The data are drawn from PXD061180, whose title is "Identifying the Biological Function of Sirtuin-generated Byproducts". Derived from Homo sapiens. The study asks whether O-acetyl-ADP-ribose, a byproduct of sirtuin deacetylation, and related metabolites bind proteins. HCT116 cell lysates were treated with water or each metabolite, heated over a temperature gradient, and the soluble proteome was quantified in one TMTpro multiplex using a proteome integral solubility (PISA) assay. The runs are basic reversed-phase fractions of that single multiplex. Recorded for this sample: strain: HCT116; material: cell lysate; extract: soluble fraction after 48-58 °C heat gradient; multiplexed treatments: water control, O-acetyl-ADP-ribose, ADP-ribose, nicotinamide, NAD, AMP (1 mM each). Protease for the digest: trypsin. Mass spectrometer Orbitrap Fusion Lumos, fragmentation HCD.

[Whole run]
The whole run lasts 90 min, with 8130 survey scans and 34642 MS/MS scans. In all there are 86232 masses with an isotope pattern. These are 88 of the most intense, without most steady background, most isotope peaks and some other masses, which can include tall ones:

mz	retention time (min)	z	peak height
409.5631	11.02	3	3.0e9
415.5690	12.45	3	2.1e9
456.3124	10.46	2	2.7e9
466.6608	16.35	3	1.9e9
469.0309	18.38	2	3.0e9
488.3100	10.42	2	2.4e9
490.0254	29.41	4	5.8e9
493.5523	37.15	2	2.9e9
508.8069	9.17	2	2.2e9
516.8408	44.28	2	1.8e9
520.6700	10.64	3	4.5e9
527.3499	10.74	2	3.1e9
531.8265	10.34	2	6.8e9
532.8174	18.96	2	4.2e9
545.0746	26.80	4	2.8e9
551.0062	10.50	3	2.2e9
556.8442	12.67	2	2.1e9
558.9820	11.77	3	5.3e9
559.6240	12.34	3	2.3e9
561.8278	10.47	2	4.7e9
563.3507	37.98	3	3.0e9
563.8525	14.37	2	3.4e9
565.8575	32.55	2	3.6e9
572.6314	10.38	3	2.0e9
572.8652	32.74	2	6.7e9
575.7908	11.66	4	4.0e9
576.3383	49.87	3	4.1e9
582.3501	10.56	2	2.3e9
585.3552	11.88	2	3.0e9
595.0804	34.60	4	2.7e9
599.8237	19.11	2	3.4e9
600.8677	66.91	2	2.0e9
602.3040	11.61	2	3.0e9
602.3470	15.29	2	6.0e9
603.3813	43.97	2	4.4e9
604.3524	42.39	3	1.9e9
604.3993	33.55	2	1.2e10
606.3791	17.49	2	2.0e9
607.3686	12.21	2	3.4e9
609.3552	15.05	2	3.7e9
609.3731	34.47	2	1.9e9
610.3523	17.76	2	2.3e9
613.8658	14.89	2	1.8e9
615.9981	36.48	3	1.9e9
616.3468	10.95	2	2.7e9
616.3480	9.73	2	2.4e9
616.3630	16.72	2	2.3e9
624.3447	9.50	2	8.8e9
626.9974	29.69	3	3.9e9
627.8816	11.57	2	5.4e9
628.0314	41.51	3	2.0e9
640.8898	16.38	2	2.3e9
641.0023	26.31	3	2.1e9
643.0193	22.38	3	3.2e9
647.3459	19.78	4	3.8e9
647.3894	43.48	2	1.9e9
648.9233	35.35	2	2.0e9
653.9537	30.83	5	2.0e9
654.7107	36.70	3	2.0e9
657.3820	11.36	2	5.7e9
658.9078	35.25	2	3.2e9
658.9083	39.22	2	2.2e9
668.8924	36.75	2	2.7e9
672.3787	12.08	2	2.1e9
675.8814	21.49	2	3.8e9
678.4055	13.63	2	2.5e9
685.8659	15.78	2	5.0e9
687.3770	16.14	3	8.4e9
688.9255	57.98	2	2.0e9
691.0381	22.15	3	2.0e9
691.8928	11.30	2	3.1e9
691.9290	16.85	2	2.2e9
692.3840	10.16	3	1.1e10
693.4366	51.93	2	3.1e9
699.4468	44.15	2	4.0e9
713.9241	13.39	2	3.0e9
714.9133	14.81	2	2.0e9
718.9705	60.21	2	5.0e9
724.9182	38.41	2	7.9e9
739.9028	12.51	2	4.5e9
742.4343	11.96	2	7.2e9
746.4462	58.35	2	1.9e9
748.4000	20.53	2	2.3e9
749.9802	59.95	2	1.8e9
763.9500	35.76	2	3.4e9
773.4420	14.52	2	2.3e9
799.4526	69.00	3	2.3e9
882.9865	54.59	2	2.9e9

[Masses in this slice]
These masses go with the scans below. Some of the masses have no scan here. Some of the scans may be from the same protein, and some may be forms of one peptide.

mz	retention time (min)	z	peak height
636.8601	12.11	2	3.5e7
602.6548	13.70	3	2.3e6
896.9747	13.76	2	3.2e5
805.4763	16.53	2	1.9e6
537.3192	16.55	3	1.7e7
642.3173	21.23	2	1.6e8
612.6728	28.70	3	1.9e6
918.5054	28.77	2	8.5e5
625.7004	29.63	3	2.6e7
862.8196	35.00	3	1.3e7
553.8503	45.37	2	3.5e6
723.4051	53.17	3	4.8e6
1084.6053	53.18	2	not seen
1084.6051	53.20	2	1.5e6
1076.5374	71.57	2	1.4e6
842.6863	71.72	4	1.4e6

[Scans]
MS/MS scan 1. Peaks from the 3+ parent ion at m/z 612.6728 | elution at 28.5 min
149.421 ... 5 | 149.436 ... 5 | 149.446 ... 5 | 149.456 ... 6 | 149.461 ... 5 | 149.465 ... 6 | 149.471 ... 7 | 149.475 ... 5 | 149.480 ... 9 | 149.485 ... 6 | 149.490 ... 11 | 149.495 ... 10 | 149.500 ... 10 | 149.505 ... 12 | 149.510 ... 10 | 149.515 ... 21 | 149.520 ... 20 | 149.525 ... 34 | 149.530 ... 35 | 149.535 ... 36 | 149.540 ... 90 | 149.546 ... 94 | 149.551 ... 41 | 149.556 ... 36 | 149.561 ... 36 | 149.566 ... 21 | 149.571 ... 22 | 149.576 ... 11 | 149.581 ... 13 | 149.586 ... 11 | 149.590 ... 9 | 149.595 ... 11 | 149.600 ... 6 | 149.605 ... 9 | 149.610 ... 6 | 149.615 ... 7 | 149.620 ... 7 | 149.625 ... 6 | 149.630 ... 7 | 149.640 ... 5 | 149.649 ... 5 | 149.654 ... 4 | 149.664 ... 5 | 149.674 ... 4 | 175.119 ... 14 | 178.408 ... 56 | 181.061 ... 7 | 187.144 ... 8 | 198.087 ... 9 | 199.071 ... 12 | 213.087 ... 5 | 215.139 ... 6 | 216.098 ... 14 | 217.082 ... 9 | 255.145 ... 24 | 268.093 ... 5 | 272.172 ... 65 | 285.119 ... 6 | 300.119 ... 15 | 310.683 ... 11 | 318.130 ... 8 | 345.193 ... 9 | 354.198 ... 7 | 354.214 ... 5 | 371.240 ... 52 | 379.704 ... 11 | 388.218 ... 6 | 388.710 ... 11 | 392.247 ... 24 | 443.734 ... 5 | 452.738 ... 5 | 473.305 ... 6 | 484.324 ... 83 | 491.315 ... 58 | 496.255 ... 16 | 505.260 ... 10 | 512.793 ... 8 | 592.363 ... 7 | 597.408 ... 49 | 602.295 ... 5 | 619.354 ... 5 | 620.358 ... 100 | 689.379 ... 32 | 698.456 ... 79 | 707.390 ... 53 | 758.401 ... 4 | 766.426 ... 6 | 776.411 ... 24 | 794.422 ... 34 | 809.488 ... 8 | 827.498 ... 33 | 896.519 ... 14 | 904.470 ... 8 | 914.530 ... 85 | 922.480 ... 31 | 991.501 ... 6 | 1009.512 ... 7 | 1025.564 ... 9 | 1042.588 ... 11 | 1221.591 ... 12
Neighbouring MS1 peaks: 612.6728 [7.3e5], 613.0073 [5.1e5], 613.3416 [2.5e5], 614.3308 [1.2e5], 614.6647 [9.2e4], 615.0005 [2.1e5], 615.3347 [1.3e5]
Suggested sequence: [TMTpro]-SVESSQSETLIVPR (confidence 99%)
Peak identities: y1 at 175.119; TL-CO internal at 187.144; SQ-H2O internal at 198.087; ES-H2O internal at 199.071; TL internal at 215.139; SQ internal at 216.098; ES internal at 217.082; y2-NH3 at 255.145; y2 at 272.172; SET-H2O internal at 300.119; SET internal at 318.130; y3-NH3 at 354.214; y3 at 371.240; b1 at 392.247; b2-H2O at 473.305; y4 at 484.324; b2 at 491.315; y9-H2O++ at 512.793; a3 at 592.363; y5 at 597.408; b3 at 620.358; b4-H2O at 689.379; y6 at 698.456; b4 at 707.390; a5 at 766.426; b5-H2O at 776.411; b5 at 794.422; y7-H2O at 809.488; y7 at 827.498; y8-H2O at 896.519; b6-H2O at 904.470; y8 at 914.530; b6 at 922.480; b7-H2O at 991.501; b7 at 1009.512; y9-NH3 at 1025.564; y9 at 1042.588; b9-H2O at 1221.591

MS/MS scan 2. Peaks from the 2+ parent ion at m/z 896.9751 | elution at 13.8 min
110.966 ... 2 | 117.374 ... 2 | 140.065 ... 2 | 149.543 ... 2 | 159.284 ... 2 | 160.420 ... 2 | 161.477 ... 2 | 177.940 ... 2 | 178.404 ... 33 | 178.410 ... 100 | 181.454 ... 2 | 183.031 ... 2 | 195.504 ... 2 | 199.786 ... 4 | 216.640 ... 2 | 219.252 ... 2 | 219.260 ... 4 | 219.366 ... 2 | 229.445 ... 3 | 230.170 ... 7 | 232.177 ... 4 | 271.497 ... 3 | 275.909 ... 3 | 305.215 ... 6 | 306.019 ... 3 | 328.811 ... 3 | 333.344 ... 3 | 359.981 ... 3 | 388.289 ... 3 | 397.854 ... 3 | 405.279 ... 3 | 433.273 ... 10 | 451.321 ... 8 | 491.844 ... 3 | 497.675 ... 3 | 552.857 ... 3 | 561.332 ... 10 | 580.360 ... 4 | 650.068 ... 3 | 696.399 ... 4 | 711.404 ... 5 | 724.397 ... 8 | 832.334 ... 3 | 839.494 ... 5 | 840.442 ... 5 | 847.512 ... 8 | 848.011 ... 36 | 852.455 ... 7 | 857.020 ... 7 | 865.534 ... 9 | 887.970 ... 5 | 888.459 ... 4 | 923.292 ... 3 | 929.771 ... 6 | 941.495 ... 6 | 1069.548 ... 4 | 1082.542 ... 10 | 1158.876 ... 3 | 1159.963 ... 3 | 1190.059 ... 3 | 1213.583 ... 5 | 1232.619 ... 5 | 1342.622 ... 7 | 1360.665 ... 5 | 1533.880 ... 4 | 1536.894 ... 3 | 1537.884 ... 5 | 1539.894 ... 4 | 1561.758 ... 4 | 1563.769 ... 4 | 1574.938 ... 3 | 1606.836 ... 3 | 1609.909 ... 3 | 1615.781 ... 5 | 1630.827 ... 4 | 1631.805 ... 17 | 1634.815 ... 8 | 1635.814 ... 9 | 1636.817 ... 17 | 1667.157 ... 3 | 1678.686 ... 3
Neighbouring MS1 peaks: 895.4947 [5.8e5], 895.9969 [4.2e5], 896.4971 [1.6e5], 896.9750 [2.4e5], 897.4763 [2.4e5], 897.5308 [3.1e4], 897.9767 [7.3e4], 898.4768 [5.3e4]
Suggested sequence: [TMTpro]-QQYQTEMEK[TMTpro] (confidence 99%)
Peak identities: intact tag at 305.215; a1 at 405.279; b1 at 433.273; y1 at 451.321; b2 at 561.332; y2 at 580.360; a3 at 696.399; y3 at 711.404; b3 at 724.397; y4 at 840.442; b4 at 852.455; precursor-H2O++ at 887.970; precursor-NH3++ at 888.459; y5 at 941.495; y6 at 1069.548; b6 at 1082.542; b7 at 1213.583; y7 at 1232.619; b8 at 1342.622; y8 at 1360.665

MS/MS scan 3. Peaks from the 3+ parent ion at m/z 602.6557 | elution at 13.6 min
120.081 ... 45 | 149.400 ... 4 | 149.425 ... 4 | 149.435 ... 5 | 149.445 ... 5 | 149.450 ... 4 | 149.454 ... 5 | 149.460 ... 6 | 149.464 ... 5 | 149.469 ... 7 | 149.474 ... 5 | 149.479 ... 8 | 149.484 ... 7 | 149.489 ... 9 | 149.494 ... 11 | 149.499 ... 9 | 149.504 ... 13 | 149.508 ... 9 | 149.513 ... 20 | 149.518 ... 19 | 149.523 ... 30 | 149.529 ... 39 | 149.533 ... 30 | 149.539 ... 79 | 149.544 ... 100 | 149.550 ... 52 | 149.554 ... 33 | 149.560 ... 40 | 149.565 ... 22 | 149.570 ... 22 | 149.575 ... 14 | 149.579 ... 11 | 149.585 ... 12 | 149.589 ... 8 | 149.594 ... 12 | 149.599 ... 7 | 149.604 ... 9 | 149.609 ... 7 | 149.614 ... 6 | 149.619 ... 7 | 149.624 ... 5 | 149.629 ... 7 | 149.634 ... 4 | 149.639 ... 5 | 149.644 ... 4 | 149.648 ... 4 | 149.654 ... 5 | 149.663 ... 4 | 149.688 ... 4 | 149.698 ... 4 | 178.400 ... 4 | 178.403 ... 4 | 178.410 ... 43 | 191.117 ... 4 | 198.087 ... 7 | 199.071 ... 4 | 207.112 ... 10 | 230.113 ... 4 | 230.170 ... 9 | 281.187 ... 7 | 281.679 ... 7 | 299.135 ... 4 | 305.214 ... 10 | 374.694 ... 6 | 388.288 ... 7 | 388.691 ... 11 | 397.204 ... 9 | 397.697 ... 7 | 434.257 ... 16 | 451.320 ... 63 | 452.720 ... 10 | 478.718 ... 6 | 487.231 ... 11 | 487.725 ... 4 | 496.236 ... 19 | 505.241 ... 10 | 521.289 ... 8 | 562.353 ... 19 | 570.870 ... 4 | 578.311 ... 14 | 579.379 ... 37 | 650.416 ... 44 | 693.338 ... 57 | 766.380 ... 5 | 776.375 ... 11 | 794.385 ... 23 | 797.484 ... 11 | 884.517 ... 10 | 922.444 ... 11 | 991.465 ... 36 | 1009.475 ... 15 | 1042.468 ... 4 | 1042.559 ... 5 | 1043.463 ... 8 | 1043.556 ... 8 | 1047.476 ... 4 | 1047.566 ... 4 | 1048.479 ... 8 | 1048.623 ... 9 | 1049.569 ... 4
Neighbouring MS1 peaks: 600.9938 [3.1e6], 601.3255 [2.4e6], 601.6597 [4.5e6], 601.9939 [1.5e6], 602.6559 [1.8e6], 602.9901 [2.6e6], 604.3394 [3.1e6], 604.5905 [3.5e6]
Suggested sequence: [TMTpro]-ESGDTQSFAQK[TMTpro] (confidence 99%)
Peak identities: imm F at 120.081; y2-NH3++ at 281.679; intact tag at 305.214; b1 at 434.257; y1 at 451.320; b2 at 521.289; y2-NH3 at 562.353; b3 at 578.311; y2 at 579.379; y3 at 650.416; b4 at 693.338; b5-H2O at 776.375; b5 at 794.385; y4 at 797.484; y5 at 884.517; b6 at 922.444; b7-H2O at 991.465; b7 at 1009.475

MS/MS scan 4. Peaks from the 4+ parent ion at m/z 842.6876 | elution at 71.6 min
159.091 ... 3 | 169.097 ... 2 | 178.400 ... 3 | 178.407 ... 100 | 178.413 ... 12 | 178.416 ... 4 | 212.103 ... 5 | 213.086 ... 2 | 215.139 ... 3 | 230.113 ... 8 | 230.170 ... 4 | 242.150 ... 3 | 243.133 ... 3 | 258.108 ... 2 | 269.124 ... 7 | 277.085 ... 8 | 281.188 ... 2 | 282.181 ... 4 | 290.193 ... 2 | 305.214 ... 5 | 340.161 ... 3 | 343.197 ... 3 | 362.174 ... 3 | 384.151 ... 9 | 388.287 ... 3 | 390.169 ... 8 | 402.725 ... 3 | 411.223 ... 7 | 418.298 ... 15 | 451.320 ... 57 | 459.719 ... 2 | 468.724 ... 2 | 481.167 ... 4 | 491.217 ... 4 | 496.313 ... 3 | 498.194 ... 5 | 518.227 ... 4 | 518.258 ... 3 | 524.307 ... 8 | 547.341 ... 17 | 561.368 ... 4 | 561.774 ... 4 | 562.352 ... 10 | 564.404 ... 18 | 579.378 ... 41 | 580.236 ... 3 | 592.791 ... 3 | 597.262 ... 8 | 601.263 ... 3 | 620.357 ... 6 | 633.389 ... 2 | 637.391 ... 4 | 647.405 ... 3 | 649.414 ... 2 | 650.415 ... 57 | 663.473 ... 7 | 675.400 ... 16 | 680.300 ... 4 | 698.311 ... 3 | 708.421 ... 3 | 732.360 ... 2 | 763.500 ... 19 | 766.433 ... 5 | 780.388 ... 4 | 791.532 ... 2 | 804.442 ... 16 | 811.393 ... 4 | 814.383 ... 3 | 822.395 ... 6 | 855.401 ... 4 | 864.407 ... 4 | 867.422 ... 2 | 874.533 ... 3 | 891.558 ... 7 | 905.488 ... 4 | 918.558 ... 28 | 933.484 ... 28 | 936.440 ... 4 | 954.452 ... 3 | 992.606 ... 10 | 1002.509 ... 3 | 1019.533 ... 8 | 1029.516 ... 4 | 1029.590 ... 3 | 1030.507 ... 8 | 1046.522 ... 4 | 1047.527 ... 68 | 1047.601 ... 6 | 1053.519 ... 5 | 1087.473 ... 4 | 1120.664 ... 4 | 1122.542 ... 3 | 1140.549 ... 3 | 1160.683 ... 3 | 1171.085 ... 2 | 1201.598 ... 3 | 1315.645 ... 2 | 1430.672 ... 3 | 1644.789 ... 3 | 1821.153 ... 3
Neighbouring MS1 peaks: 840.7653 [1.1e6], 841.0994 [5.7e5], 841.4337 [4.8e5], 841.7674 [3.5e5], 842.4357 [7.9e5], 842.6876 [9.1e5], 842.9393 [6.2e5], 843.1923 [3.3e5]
Suggested sequence: [TMTpro]-LEQEENPGNDNVTIM[Oxidation]ELQTQLAQK[TMTpro] isolated at M+1 (confidence 85%) / [TMTpro]-LEQEENPGNDN[Deamidated]VTIM[Oxidation]ELQTQLAQK[TMTpro] (confidence 15%)
The 1 Da shift has two readings: isotope or deamidation.
Peak identities (best match): NP internal at 212.103; TI internal at 215.139; QT internal at 230.113; LQ internal at 242.150; EL internal at 243.133; EQ internal at 258.108; NPG internal at 269.124; M[Oxidation]E internal at 277.085; y2++ at 290.193; intact tag at 305.214; LQT internal at 343.197; TIM[Oxidation] internal at 362.174; PGND internal at 384.151; IM[Oxidation]E internal at 390.169; b1 at 418.298; y1 at 451.320; TIM[Oxidation]E internal at 491.217; PGNDN internal at 498.194; M[Oxidation]ELQ internal at 518.227; b2 at 547.341; y2-H2O at 561.368; y2-NH3 at 562.352; y2 at 579.378; PGNDNV internal at 597.262; y3-NH3 at 633.389; a3 at 647.405; y3 at 650.415; b3 at 675.400; y4 at 763.500; b4 at 804.442; y5-NH3 at 874.533; y5 at 891.558; a5 at 905.488; b5 at 933.484; y6 at 992.606; a6 at 1019.533; b6-H2O at 1029.516; b6-NH3 at 1030.507; b6 at 1047.527; y7 at 1120.664; b8 at 1201.598; b9 at 1315.645; b10 at 1430.672

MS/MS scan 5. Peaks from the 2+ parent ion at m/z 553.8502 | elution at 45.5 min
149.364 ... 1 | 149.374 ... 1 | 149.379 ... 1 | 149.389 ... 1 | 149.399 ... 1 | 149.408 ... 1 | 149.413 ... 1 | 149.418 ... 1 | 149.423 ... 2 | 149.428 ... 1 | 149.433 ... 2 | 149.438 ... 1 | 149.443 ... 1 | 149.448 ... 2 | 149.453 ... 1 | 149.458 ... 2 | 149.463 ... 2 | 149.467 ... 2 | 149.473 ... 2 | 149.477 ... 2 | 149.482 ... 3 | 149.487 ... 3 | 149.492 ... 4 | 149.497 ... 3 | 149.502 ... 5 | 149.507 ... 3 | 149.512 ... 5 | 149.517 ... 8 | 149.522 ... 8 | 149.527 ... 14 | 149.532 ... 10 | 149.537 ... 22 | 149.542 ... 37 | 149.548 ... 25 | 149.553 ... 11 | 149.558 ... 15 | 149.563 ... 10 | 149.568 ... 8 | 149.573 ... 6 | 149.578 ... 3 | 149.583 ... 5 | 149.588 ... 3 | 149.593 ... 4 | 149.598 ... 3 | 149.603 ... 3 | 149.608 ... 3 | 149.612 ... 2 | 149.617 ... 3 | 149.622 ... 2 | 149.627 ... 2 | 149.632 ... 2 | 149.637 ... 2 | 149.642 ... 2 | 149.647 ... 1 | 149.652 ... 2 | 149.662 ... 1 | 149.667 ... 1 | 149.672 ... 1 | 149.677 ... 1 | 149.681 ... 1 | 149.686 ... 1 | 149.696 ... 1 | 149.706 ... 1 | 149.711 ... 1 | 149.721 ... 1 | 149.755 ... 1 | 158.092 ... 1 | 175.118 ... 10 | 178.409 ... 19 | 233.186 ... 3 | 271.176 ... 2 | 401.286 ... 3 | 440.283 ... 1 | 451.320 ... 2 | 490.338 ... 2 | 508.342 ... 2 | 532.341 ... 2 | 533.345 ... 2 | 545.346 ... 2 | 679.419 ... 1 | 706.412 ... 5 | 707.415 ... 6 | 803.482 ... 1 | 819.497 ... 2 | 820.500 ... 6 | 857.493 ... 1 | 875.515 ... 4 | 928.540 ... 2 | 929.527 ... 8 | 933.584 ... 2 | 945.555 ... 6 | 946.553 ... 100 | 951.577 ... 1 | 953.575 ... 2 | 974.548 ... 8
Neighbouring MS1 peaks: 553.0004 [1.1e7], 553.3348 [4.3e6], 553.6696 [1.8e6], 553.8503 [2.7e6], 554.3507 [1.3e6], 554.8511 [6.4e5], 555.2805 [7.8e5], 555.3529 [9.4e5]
Suggested sequence: none found

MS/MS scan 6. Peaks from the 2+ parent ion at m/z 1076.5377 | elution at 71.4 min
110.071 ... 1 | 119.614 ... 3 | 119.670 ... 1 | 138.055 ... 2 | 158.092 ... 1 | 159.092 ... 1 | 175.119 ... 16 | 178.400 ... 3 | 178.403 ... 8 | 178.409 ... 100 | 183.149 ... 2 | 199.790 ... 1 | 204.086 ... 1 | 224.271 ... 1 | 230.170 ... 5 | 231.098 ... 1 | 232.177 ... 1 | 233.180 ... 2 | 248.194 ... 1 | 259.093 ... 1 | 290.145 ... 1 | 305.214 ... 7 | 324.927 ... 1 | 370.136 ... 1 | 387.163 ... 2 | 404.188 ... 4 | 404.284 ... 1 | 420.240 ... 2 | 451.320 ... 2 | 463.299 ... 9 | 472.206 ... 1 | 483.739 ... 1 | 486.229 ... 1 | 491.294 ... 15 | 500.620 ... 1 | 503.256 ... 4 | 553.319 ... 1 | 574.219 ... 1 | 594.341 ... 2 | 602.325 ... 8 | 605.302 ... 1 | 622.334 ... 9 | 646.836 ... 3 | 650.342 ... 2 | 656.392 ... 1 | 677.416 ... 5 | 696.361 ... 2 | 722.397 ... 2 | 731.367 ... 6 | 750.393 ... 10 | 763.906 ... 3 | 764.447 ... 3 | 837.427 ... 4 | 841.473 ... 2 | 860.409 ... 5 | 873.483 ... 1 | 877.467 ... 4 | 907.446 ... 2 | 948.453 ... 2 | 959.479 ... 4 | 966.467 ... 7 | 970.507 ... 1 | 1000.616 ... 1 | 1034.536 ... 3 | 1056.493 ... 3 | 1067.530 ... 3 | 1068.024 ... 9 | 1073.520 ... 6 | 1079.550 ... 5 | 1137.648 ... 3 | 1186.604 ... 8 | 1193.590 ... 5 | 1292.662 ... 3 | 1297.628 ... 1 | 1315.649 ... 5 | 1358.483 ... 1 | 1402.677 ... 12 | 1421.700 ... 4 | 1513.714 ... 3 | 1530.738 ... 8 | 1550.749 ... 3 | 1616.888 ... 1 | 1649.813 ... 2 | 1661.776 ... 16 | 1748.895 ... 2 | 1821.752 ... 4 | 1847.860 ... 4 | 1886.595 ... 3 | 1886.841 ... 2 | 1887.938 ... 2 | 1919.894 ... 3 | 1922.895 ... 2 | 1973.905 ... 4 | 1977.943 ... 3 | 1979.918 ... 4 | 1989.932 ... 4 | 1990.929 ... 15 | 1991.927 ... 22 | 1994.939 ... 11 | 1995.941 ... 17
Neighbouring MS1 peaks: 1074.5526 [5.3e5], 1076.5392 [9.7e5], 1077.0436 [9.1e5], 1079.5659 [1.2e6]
Suggested sequence: [TMTpro]-WMQSELNVEEVVNDR (confidence 99%)
Peak identities: y1-NH3 at 158.092; imm W at 159.092; y1 at 175.119; EE-CO internal at 231.098; EE internal at 259.093; y2 at 290.145; intact tag at 305.214; y3-NH3 at 387.163; y3 at 404.188; a1 at 463.299; NVEE internal at 472.206; y4-NH3 at 486.229; b1 at 491.294; y4 at 503.256; a2 at 594.341; y5 at 602.325; b2 at 622.334; a3 at 722.397; y6 at 731.367; b3 at 750.393; b4 at 837.427; y7 at 860.409; b5-H2O at 948.453; y8 at 959.479; b5 at 966.467; y9-NH3 at 1056.493; precursor-H2O++ at 1067.530; precursor-NH3++ at 1068.024; y9 at 1073.520; b6 at 1079.550; y10 at 1186.604; b7 at 1193.590; b8 at 1292.662; y11-H2O at 1297.628; y11 at 1315.649; y12 at 1402.677; b9 at 1421.700; y13-NH3 at 1513.714; y13 at 1530.738; b10 at 1550.749; b11 at 1649.813; y14 at 1661.776; b12 at 1748.895; b14 at 1977.943

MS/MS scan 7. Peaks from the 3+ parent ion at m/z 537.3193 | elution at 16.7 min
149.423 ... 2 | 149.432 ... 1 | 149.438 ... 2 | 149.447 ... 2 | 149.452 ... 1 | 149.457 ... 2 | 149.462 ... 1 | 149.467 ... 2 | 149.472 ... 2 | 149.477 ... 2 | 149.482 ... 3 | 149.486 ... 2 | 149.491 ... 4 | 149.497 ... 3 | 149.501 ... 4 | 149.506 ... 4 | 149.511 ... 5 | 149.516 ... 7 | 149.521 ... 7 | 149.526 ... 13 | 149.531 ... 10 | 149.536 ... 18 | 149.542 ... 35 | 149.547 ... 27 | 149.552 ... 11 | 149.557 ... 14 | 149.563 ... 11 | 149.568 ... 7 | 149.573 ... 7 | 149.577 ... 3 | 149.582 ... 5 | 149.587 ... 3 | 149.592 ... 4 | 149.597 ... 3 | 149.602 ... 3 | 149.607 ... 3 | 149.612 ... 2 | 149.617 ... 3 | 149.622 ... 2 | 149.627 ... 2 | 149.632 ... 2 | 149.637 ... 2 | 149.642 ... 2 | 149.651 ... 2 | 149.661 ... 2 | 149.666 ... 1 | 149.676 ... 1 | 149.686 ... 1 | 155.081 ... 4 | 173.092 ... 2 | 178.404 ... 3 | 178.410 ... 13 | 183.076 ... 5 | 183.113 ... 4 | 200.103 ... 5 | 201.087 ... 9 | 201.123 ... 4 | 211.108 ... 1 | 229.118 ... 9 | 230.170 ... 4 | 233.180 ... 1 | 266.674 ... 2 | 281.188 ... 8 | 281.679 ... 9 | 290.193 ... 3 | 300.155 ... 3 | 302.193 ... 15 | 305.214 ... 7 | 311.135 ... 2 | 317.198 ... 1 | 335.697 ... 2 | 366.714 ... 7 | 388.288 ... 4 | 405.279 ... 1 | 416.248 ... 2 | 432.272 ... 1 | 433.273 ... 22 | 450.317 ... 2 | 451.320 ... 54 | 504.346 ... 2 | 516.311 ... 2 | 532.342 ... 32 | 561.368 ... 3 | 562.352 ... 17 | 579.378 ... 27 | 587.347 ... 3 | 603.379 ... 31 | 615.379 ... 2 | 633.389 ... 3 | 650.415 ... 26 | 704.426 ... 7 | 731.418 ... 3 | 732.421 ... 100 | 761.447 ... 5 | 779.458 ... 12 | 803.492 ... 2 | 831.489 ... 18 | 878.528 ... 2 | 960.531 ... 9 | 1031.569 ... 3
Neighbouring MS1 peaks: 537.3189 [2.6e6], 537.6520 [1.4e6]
Suggested sequence: [TMTpro]-QVAEVEAQK[TMTpro] (confidence 99%)
Peak identities: AE-CO internal at 173.092; AE-H2O internal at 183.076; AQ internal at 200.103; AE internal at 201.087; EV-CO internal at 201.123; EV-H2O internal at 211.108; EV internal at 229.118; y2-NH3++ at 281.679; y2++ at 290.193; VAE internal at 300.155; intact tag at 305.214; y3-NH3++ at 317.198; a1 at 405.279; b1 at 433.273; y1 at 451.320; a2 at 504.346; b2 at 532.342; y2-H2O at 561.368; y2-NH3 at 562.352; y2 at 579.378; b3 at 603.379; y3-NH3 at 633.389; y3 at 650.415; a4 at 704.426; b4 at 732.421; y4-H2O at 761.447; y4 at 779.458; a5 at 803.492; b5 at 831.489; y5 at 878.528; b6 at 960.531; b7 at 1031.569

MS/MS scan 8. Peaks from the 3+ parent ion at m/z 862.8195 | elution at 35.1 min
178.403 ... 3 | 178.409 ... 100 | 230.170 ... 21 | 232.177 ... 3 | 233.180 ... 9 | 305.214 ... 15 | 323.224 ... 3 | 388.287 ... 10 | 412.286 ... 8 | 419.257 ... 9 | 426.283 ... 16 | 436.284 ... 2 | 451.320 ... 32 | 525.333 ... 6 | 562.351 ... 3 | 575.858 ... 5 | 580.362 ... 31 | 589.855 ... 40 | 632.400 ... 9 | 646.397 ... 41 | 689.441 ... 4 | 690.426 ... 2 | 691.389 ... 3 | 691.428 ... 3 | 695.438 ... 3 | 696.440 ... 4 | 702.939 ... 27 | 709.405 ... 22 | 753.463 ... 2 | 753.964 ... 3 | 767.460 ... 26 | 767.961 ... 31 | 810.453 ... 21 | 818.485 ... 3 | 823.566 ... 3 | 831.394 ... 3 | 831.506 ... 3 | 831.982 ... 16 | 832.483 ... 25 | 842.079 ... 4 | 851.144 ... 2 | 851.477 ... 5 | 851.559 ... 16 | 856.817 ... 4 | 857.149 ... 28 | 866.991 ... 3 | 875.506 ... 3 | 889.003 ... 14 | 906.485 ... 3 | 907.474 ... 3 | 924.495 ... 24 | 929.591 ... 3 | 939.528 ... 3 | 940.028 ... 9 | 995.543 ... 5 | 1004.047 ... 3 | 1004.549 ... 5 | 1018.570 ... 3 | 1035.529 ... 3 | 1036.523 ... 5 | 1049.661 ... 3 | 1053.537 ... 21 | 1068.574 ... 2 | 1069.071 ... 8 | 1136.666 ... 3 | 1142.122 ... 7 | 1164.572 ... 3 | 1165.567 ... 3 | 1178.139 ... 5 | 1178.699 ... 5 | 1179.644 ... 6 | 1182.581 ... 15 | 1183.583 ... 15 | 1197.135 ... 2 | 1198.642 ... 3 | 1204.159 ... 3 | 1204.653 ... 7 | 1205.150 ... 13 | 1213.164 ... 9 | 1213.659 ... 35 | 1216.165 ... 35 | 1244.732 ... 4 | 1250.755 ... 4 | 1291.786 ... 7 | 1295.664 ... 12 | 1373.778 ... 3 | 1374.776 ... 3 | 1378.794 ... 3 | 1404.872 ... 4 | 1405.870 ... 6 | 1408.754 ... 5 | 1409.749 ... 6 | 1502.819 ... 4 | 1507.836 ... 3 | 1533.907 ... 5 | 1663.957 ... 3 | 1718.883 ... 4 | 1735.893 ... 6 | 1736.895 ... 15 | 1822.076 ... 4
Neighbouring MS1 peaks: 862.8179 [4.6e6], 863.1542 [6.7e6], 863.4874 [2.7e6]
Suggested sequence: [TMTpro]-NK[TMTpro]PTELLEENTEEK[TMTpro] (confidence 99%)
Peak identities: intact tag at 305.214; b1 at 419.257; b2++ at 426.283; y1 at 451.320; b4++ at 525.333; y2-H2O at 562.351; y2 at 580.362; b5++ at 589.855; b6++ at 646.397; y3-H2O at 691.389; b7++ at 702.939; y3 at 709.405; b8++ at 767.460; b8++ isotope at 767.961; y4 at 810.453; a2 at 823.566; b9++ at 831.982; b9++ isotope at 832.483; b2 at 851.559; precursor-H2O+++ at 856.817; precursor-NH3+++ at 857.149; b10++ at 889.003; y5-H2O at 906.485; y5-NH3 at 907.474; y5 at 924.495; b11++ at 939.528; b12-NH3++ at 995.543; b12++ at 1004.047; b12++ isotope at 1004.549; y6-H2O at 1035.529; b4 at 1049.661; y6 at 1053.537; b13++ at 1068.574; y7-H2O at 1164.572; y7-H2O isotope at 1165.567; b5 at 1178.699; y7 at 1182.581; y7 isotope at 1183.583; b6 at 1291.786; y8 at 1295.664; b7 at 1404.872; b7 isotope at 1405.870; y9 at 1408.754; y9 isotope at 1409.749; b8 at 1533.907; y12 at 1735.893

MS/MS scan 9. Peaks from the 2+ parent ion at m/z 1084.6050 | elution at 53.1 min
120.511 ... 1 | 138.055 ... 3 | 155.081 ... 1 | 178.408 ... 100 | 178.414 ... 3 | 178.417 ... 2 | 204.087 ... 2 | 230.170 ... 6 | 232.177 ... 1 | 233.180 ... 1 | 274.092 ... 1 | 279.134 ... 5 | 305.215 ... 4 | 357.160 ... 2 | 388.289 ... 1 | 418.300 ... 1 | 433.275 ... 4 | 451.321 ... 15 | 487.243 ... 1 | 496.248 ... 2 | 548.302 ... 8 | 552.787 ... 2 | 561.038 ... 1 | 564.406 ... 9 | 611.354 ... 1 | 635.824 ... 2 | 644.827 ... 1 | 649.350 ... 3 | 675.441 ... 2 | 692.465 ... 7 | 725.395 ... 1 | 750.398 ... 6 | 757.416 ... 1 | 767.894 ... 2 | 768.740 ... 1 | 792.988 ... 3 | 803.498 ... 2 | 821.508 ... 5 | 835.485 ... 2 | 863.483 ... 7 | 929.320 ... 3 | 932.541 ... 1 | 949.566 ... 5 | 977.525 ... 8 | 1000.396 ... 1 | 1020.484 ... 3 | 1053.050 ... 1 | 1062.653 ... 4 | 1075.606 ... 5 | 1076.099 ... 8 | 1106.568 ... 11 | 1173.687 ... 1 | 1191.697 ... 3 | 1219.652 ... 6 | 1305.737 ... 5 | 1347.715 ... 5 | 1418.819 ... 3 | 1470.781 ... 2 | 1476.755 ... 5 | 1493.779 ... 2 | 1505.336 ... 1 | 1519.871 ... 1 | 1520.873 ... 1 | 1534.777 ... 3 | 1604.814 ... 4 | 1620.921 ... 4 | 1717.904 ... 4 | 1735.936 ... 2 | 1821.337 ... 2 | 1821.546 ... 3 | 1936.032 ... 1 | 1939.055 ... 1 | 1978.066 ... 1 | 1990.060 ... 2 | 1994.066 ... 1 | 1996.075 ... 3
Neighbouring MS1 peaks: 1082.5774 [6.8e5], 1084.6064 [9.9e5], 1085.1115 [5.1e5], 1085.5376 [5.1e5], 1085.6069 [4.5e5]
Suggested sequence: [TMTpro]-QDTTLNELQEQLK[TMTpro] (confidence 99%)
Peak identities: intact tag at 305.215; b1 at 433.275; y1 at 451.321; b2 at 548.302; y2 at 564.406; b3 at 649.350; y3-NH3 at 675.441; y3 at 692.465; b4 at 750.398; y4-H2O at 803.498; y4 at 821.508; a5 at 835.485; b5 at 863.483; y5-NH3 at 932.541; y5 at 949.566; b6 at 977.525; y6 at 1062.653; precursor-H2O++ at 1075.606; precursor-NH3++ at 1076.099; b7 at 1106.568; y7-H2O at 1173.687; y7 at 1191.697; b8 at 1219.652; y8 at 1305.737; b9 at 1347.715; y9 at 1418.819; b10 at 1476.755; y10 at 1519.871; y10 isotope at 1520.873; b11 at 1604.814; y11 at 1620.921; b12 at 1717.904; y12 at 1735.936

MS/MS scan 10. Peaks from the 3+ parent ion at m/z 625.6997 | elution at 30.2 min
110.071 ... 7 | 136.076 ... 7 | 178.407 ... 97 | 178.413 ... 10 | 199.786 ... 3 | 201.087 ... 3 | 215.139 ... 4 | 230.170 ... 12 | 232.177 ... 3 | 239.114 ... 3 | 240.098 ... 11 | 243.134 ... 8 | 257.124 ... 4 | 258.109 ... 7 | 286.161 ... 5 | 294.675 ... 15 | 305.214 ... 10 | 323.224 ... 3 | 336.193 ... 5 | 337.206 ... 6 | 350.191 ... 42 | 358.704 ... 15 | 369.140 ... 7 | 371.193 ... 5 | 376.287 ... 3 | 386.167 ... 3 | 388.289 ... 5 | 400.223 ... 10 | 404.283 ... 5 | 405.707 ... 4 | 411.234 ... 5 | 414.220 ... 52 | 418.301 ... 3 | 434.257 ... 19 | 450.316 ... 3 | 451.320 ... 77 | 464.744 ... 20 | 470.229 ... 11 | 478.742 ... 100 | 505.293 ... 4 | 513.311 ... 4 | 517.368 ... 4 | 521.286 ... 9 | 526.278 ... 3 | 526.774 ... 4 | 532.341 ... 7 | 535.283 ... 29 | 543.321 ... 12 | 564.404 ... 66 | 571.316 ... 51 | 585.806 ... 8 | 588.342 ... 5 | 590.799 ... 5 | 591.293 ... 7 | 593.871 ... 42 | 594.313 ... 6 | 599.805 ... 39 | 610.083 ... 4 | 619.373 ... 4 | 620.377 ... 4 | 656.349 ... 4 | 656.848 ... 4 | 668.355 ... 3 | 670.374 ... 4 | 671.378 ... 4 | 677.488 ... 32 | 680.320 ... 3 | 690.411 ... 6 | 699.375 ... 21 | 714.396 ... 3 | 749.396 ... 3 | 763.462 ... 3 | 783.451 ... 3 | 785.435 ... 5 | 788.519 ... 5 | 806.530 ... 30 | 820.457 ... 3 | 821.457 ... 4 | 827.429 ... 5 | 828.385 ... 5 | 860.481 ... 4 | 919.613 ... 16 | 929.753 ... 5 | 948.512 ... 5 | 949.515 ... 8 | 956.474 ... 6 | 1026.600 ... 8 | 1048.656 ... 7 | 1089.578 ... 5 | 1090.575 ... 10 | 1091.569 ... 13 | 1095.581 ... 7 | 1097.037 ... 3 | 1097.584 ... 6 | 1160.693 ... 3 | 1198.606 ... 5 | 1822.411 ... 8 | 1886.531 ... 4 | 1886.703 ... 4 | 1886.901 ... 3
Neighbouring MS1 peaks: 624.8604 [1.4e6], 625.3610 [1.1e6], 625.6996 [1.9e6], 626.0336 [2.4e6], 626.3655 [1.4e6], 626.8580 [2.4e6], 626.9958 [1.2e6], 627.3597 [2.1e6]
Suggested sequence: [TMTpro]-EHQQELEILK[TMTpro] (confidence 99%)
Peak identities: imm H at 110.071; EL-CO internal at 215.139; QE-H2O internal at 240.098; EL internal at 243.134; QQ internal at 257.124; QE internal at 258.109; b2++ at 286.161; intact tag at 305.214; b3++ at 350.191; QEL internal at 371.193; QQE internal at 386.167; b4-NH3++ at 405.707; b4++ at 414.220; b1 at 434.257; y1 at 451.320; b5-NH3++ at 470.229; b5++ at 478.742; b6-H2O++ at 526.278; b6-NH3++ at 526.774; b6++ at 535.283; a2 at 543.321; y2 at 564.404; b2 at 571.316; b7-H2O++ at 590.799; b7-NH3++ at 591.293; b7++ at 599.805; b8++ at 656.349; b8++ isotope at 656.848; a3 at 671.378; y3 at 677.488; b3 at 699.375; y4-H2O at 788.519; y4 at 806.530; b4 at 827.429; y5 at 919.613; b5 at 956.474; y6 at 1048.656; b7 at 1198.606

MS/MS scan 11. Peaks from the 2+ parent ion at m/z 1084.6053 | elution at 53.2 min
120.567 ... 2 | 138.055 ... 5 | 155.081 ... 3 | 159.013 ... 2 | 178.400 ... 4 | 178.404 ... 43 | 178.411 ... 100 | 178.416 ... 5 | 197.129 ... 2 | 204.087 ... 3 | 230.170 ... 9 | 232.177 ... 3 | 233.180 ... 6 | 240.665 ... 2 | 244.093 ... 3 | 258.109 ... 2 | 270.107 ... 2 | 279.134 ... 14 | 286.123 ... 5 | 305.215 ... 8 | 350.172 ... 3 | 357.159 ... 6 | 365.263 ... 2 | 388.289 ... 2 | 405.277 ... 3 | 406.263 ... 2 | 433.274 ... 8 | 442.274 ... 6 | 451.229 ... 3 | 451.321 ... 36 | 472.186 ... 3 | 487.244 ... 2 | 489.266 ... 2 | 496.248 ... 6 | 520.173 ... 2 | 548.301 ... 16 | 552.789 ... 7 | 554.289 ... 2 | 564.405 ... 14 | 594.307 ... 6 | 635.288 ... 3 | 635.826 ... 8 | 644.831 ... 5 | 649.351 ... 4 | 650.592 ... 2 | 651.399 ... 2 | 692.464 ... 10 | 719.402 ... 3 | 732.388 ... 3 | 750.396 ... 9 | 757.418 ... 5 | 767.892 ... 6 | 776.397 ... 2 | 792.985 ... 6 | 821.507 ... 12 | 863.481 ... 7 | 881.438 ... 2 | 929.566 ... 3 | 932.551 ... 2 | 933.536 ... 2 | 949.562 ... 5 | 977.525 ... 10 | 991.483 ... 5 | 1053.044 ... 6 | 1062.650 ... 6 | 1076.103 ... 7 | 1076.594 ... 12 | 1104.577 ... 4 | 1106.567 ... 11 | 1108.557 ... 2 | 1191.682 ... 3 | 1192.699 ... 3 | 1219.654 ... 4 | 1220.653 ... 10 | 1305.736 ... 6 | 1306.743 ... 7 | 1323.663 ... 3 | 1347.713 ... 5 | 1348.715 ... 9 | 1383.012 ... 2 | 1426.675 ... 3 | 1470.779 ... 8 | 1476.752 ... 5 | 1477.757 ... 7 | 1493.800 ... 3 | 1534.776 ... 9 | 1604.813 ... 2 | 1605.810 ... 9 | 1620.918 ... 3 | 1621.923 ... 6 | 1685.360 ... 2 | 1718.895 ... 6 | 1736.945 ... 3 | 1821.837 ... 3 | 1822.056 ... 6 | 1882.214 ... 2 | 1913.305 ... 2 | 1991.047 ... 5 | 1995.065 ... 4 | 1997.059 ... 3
Same precursor as scan 9 and at about the same time. The peaks in common include scan 9's y1, y2, y3, y4, y5, y6, y8 and y11.
Suggested sequence: [TMTpro]-QDTTLNELQEQLK[TMTpro] (confidence 99%)
Peak identities: intact tag at 305.215; a1 at 405.277; b1 at 433.274; y1 at 451.321; b2 at 548.301; y2 at 564.405; b3 at 649.351; y3 at 692.464; b4-H2O at 732.388; b4 at 750.396; y4 at 821.507; b5 at 863.481; y5 at 949.562; b6 at 977.525; y6 at 1062.650; precursor-NH3++ at 1076.103; b7 at 1106.567; b8 at 1219.654; y8 at 1305.736; y8 isotope at 1306.743; b9 at 1347.713; b10 at 1476.752; b10 isotope at 1477.757; b11 at 1604.813; y11 at 1620.918

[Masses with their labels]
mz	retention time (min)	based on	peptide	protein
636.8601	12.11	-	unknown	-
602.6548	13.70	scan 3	[TMTpro]-ESGDTQSFAQK[TMTpro]	GOLGA4
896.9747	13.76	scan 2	[TMTpro]-QQYQTEMEK[TMTpro]	GOLGA4
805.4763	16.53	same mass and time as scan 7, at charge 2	[TMTpro]-QVAEVEAQK[TMTpro]	GOLGA4
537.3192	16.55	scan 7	[TMTpro]-QVAEVEAQK[TMTpro]	GOLGA4
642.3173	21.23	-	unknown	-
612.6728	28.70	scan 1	[TMTpro]-SVESSQSETLIVPR	GOLGA4
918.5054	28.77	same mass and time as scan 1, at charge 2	[TMTpro]-SVESSQSETLIVPR	GOLGA4
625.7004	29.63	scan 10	[TMTpro]-EHQQELEILK[TMTpro]	GOLGA4
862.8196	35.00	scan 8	[TMTpro]-NK[TMTpro]PTELLEENTEEK[TMTpro]	GOLGA4
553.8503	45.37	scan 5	unknown	-
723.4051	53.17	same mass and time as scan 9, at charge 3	[TMTpro]-QDTTLNELQEQLK[TMTpro]	GOLGA4
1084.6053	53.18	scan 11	[TMTpro]-QDTTLNELQEQLK[TMTpro]	GOLGA4
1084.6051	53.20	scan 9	[TMTpro]-QDTTLNELQEQLK[TMTpro]	GOLGA4
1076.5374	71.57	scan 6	[TMTpro]-WMQSELNVEEVVNDR	MIX23
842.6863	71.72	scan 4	[TMTpro]-LEQEENPGNDNVTIM[Oxidation]ELQTQLAQK[TMTpro] isolated at M+1	GOLGA4

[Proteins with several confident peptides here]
- Scans 1, 2, 3, 4, 7, 8, 9, 10 and 11: 8 peptides of Golgin subfamily A member 4 (GOLGA4, Q13439). These scans cover residues 54-64, 636-644, 841-849, 1104-1116, 1697-1710, 1894-1907, 1959-1968 and 2092-2115 of its 2230 residues.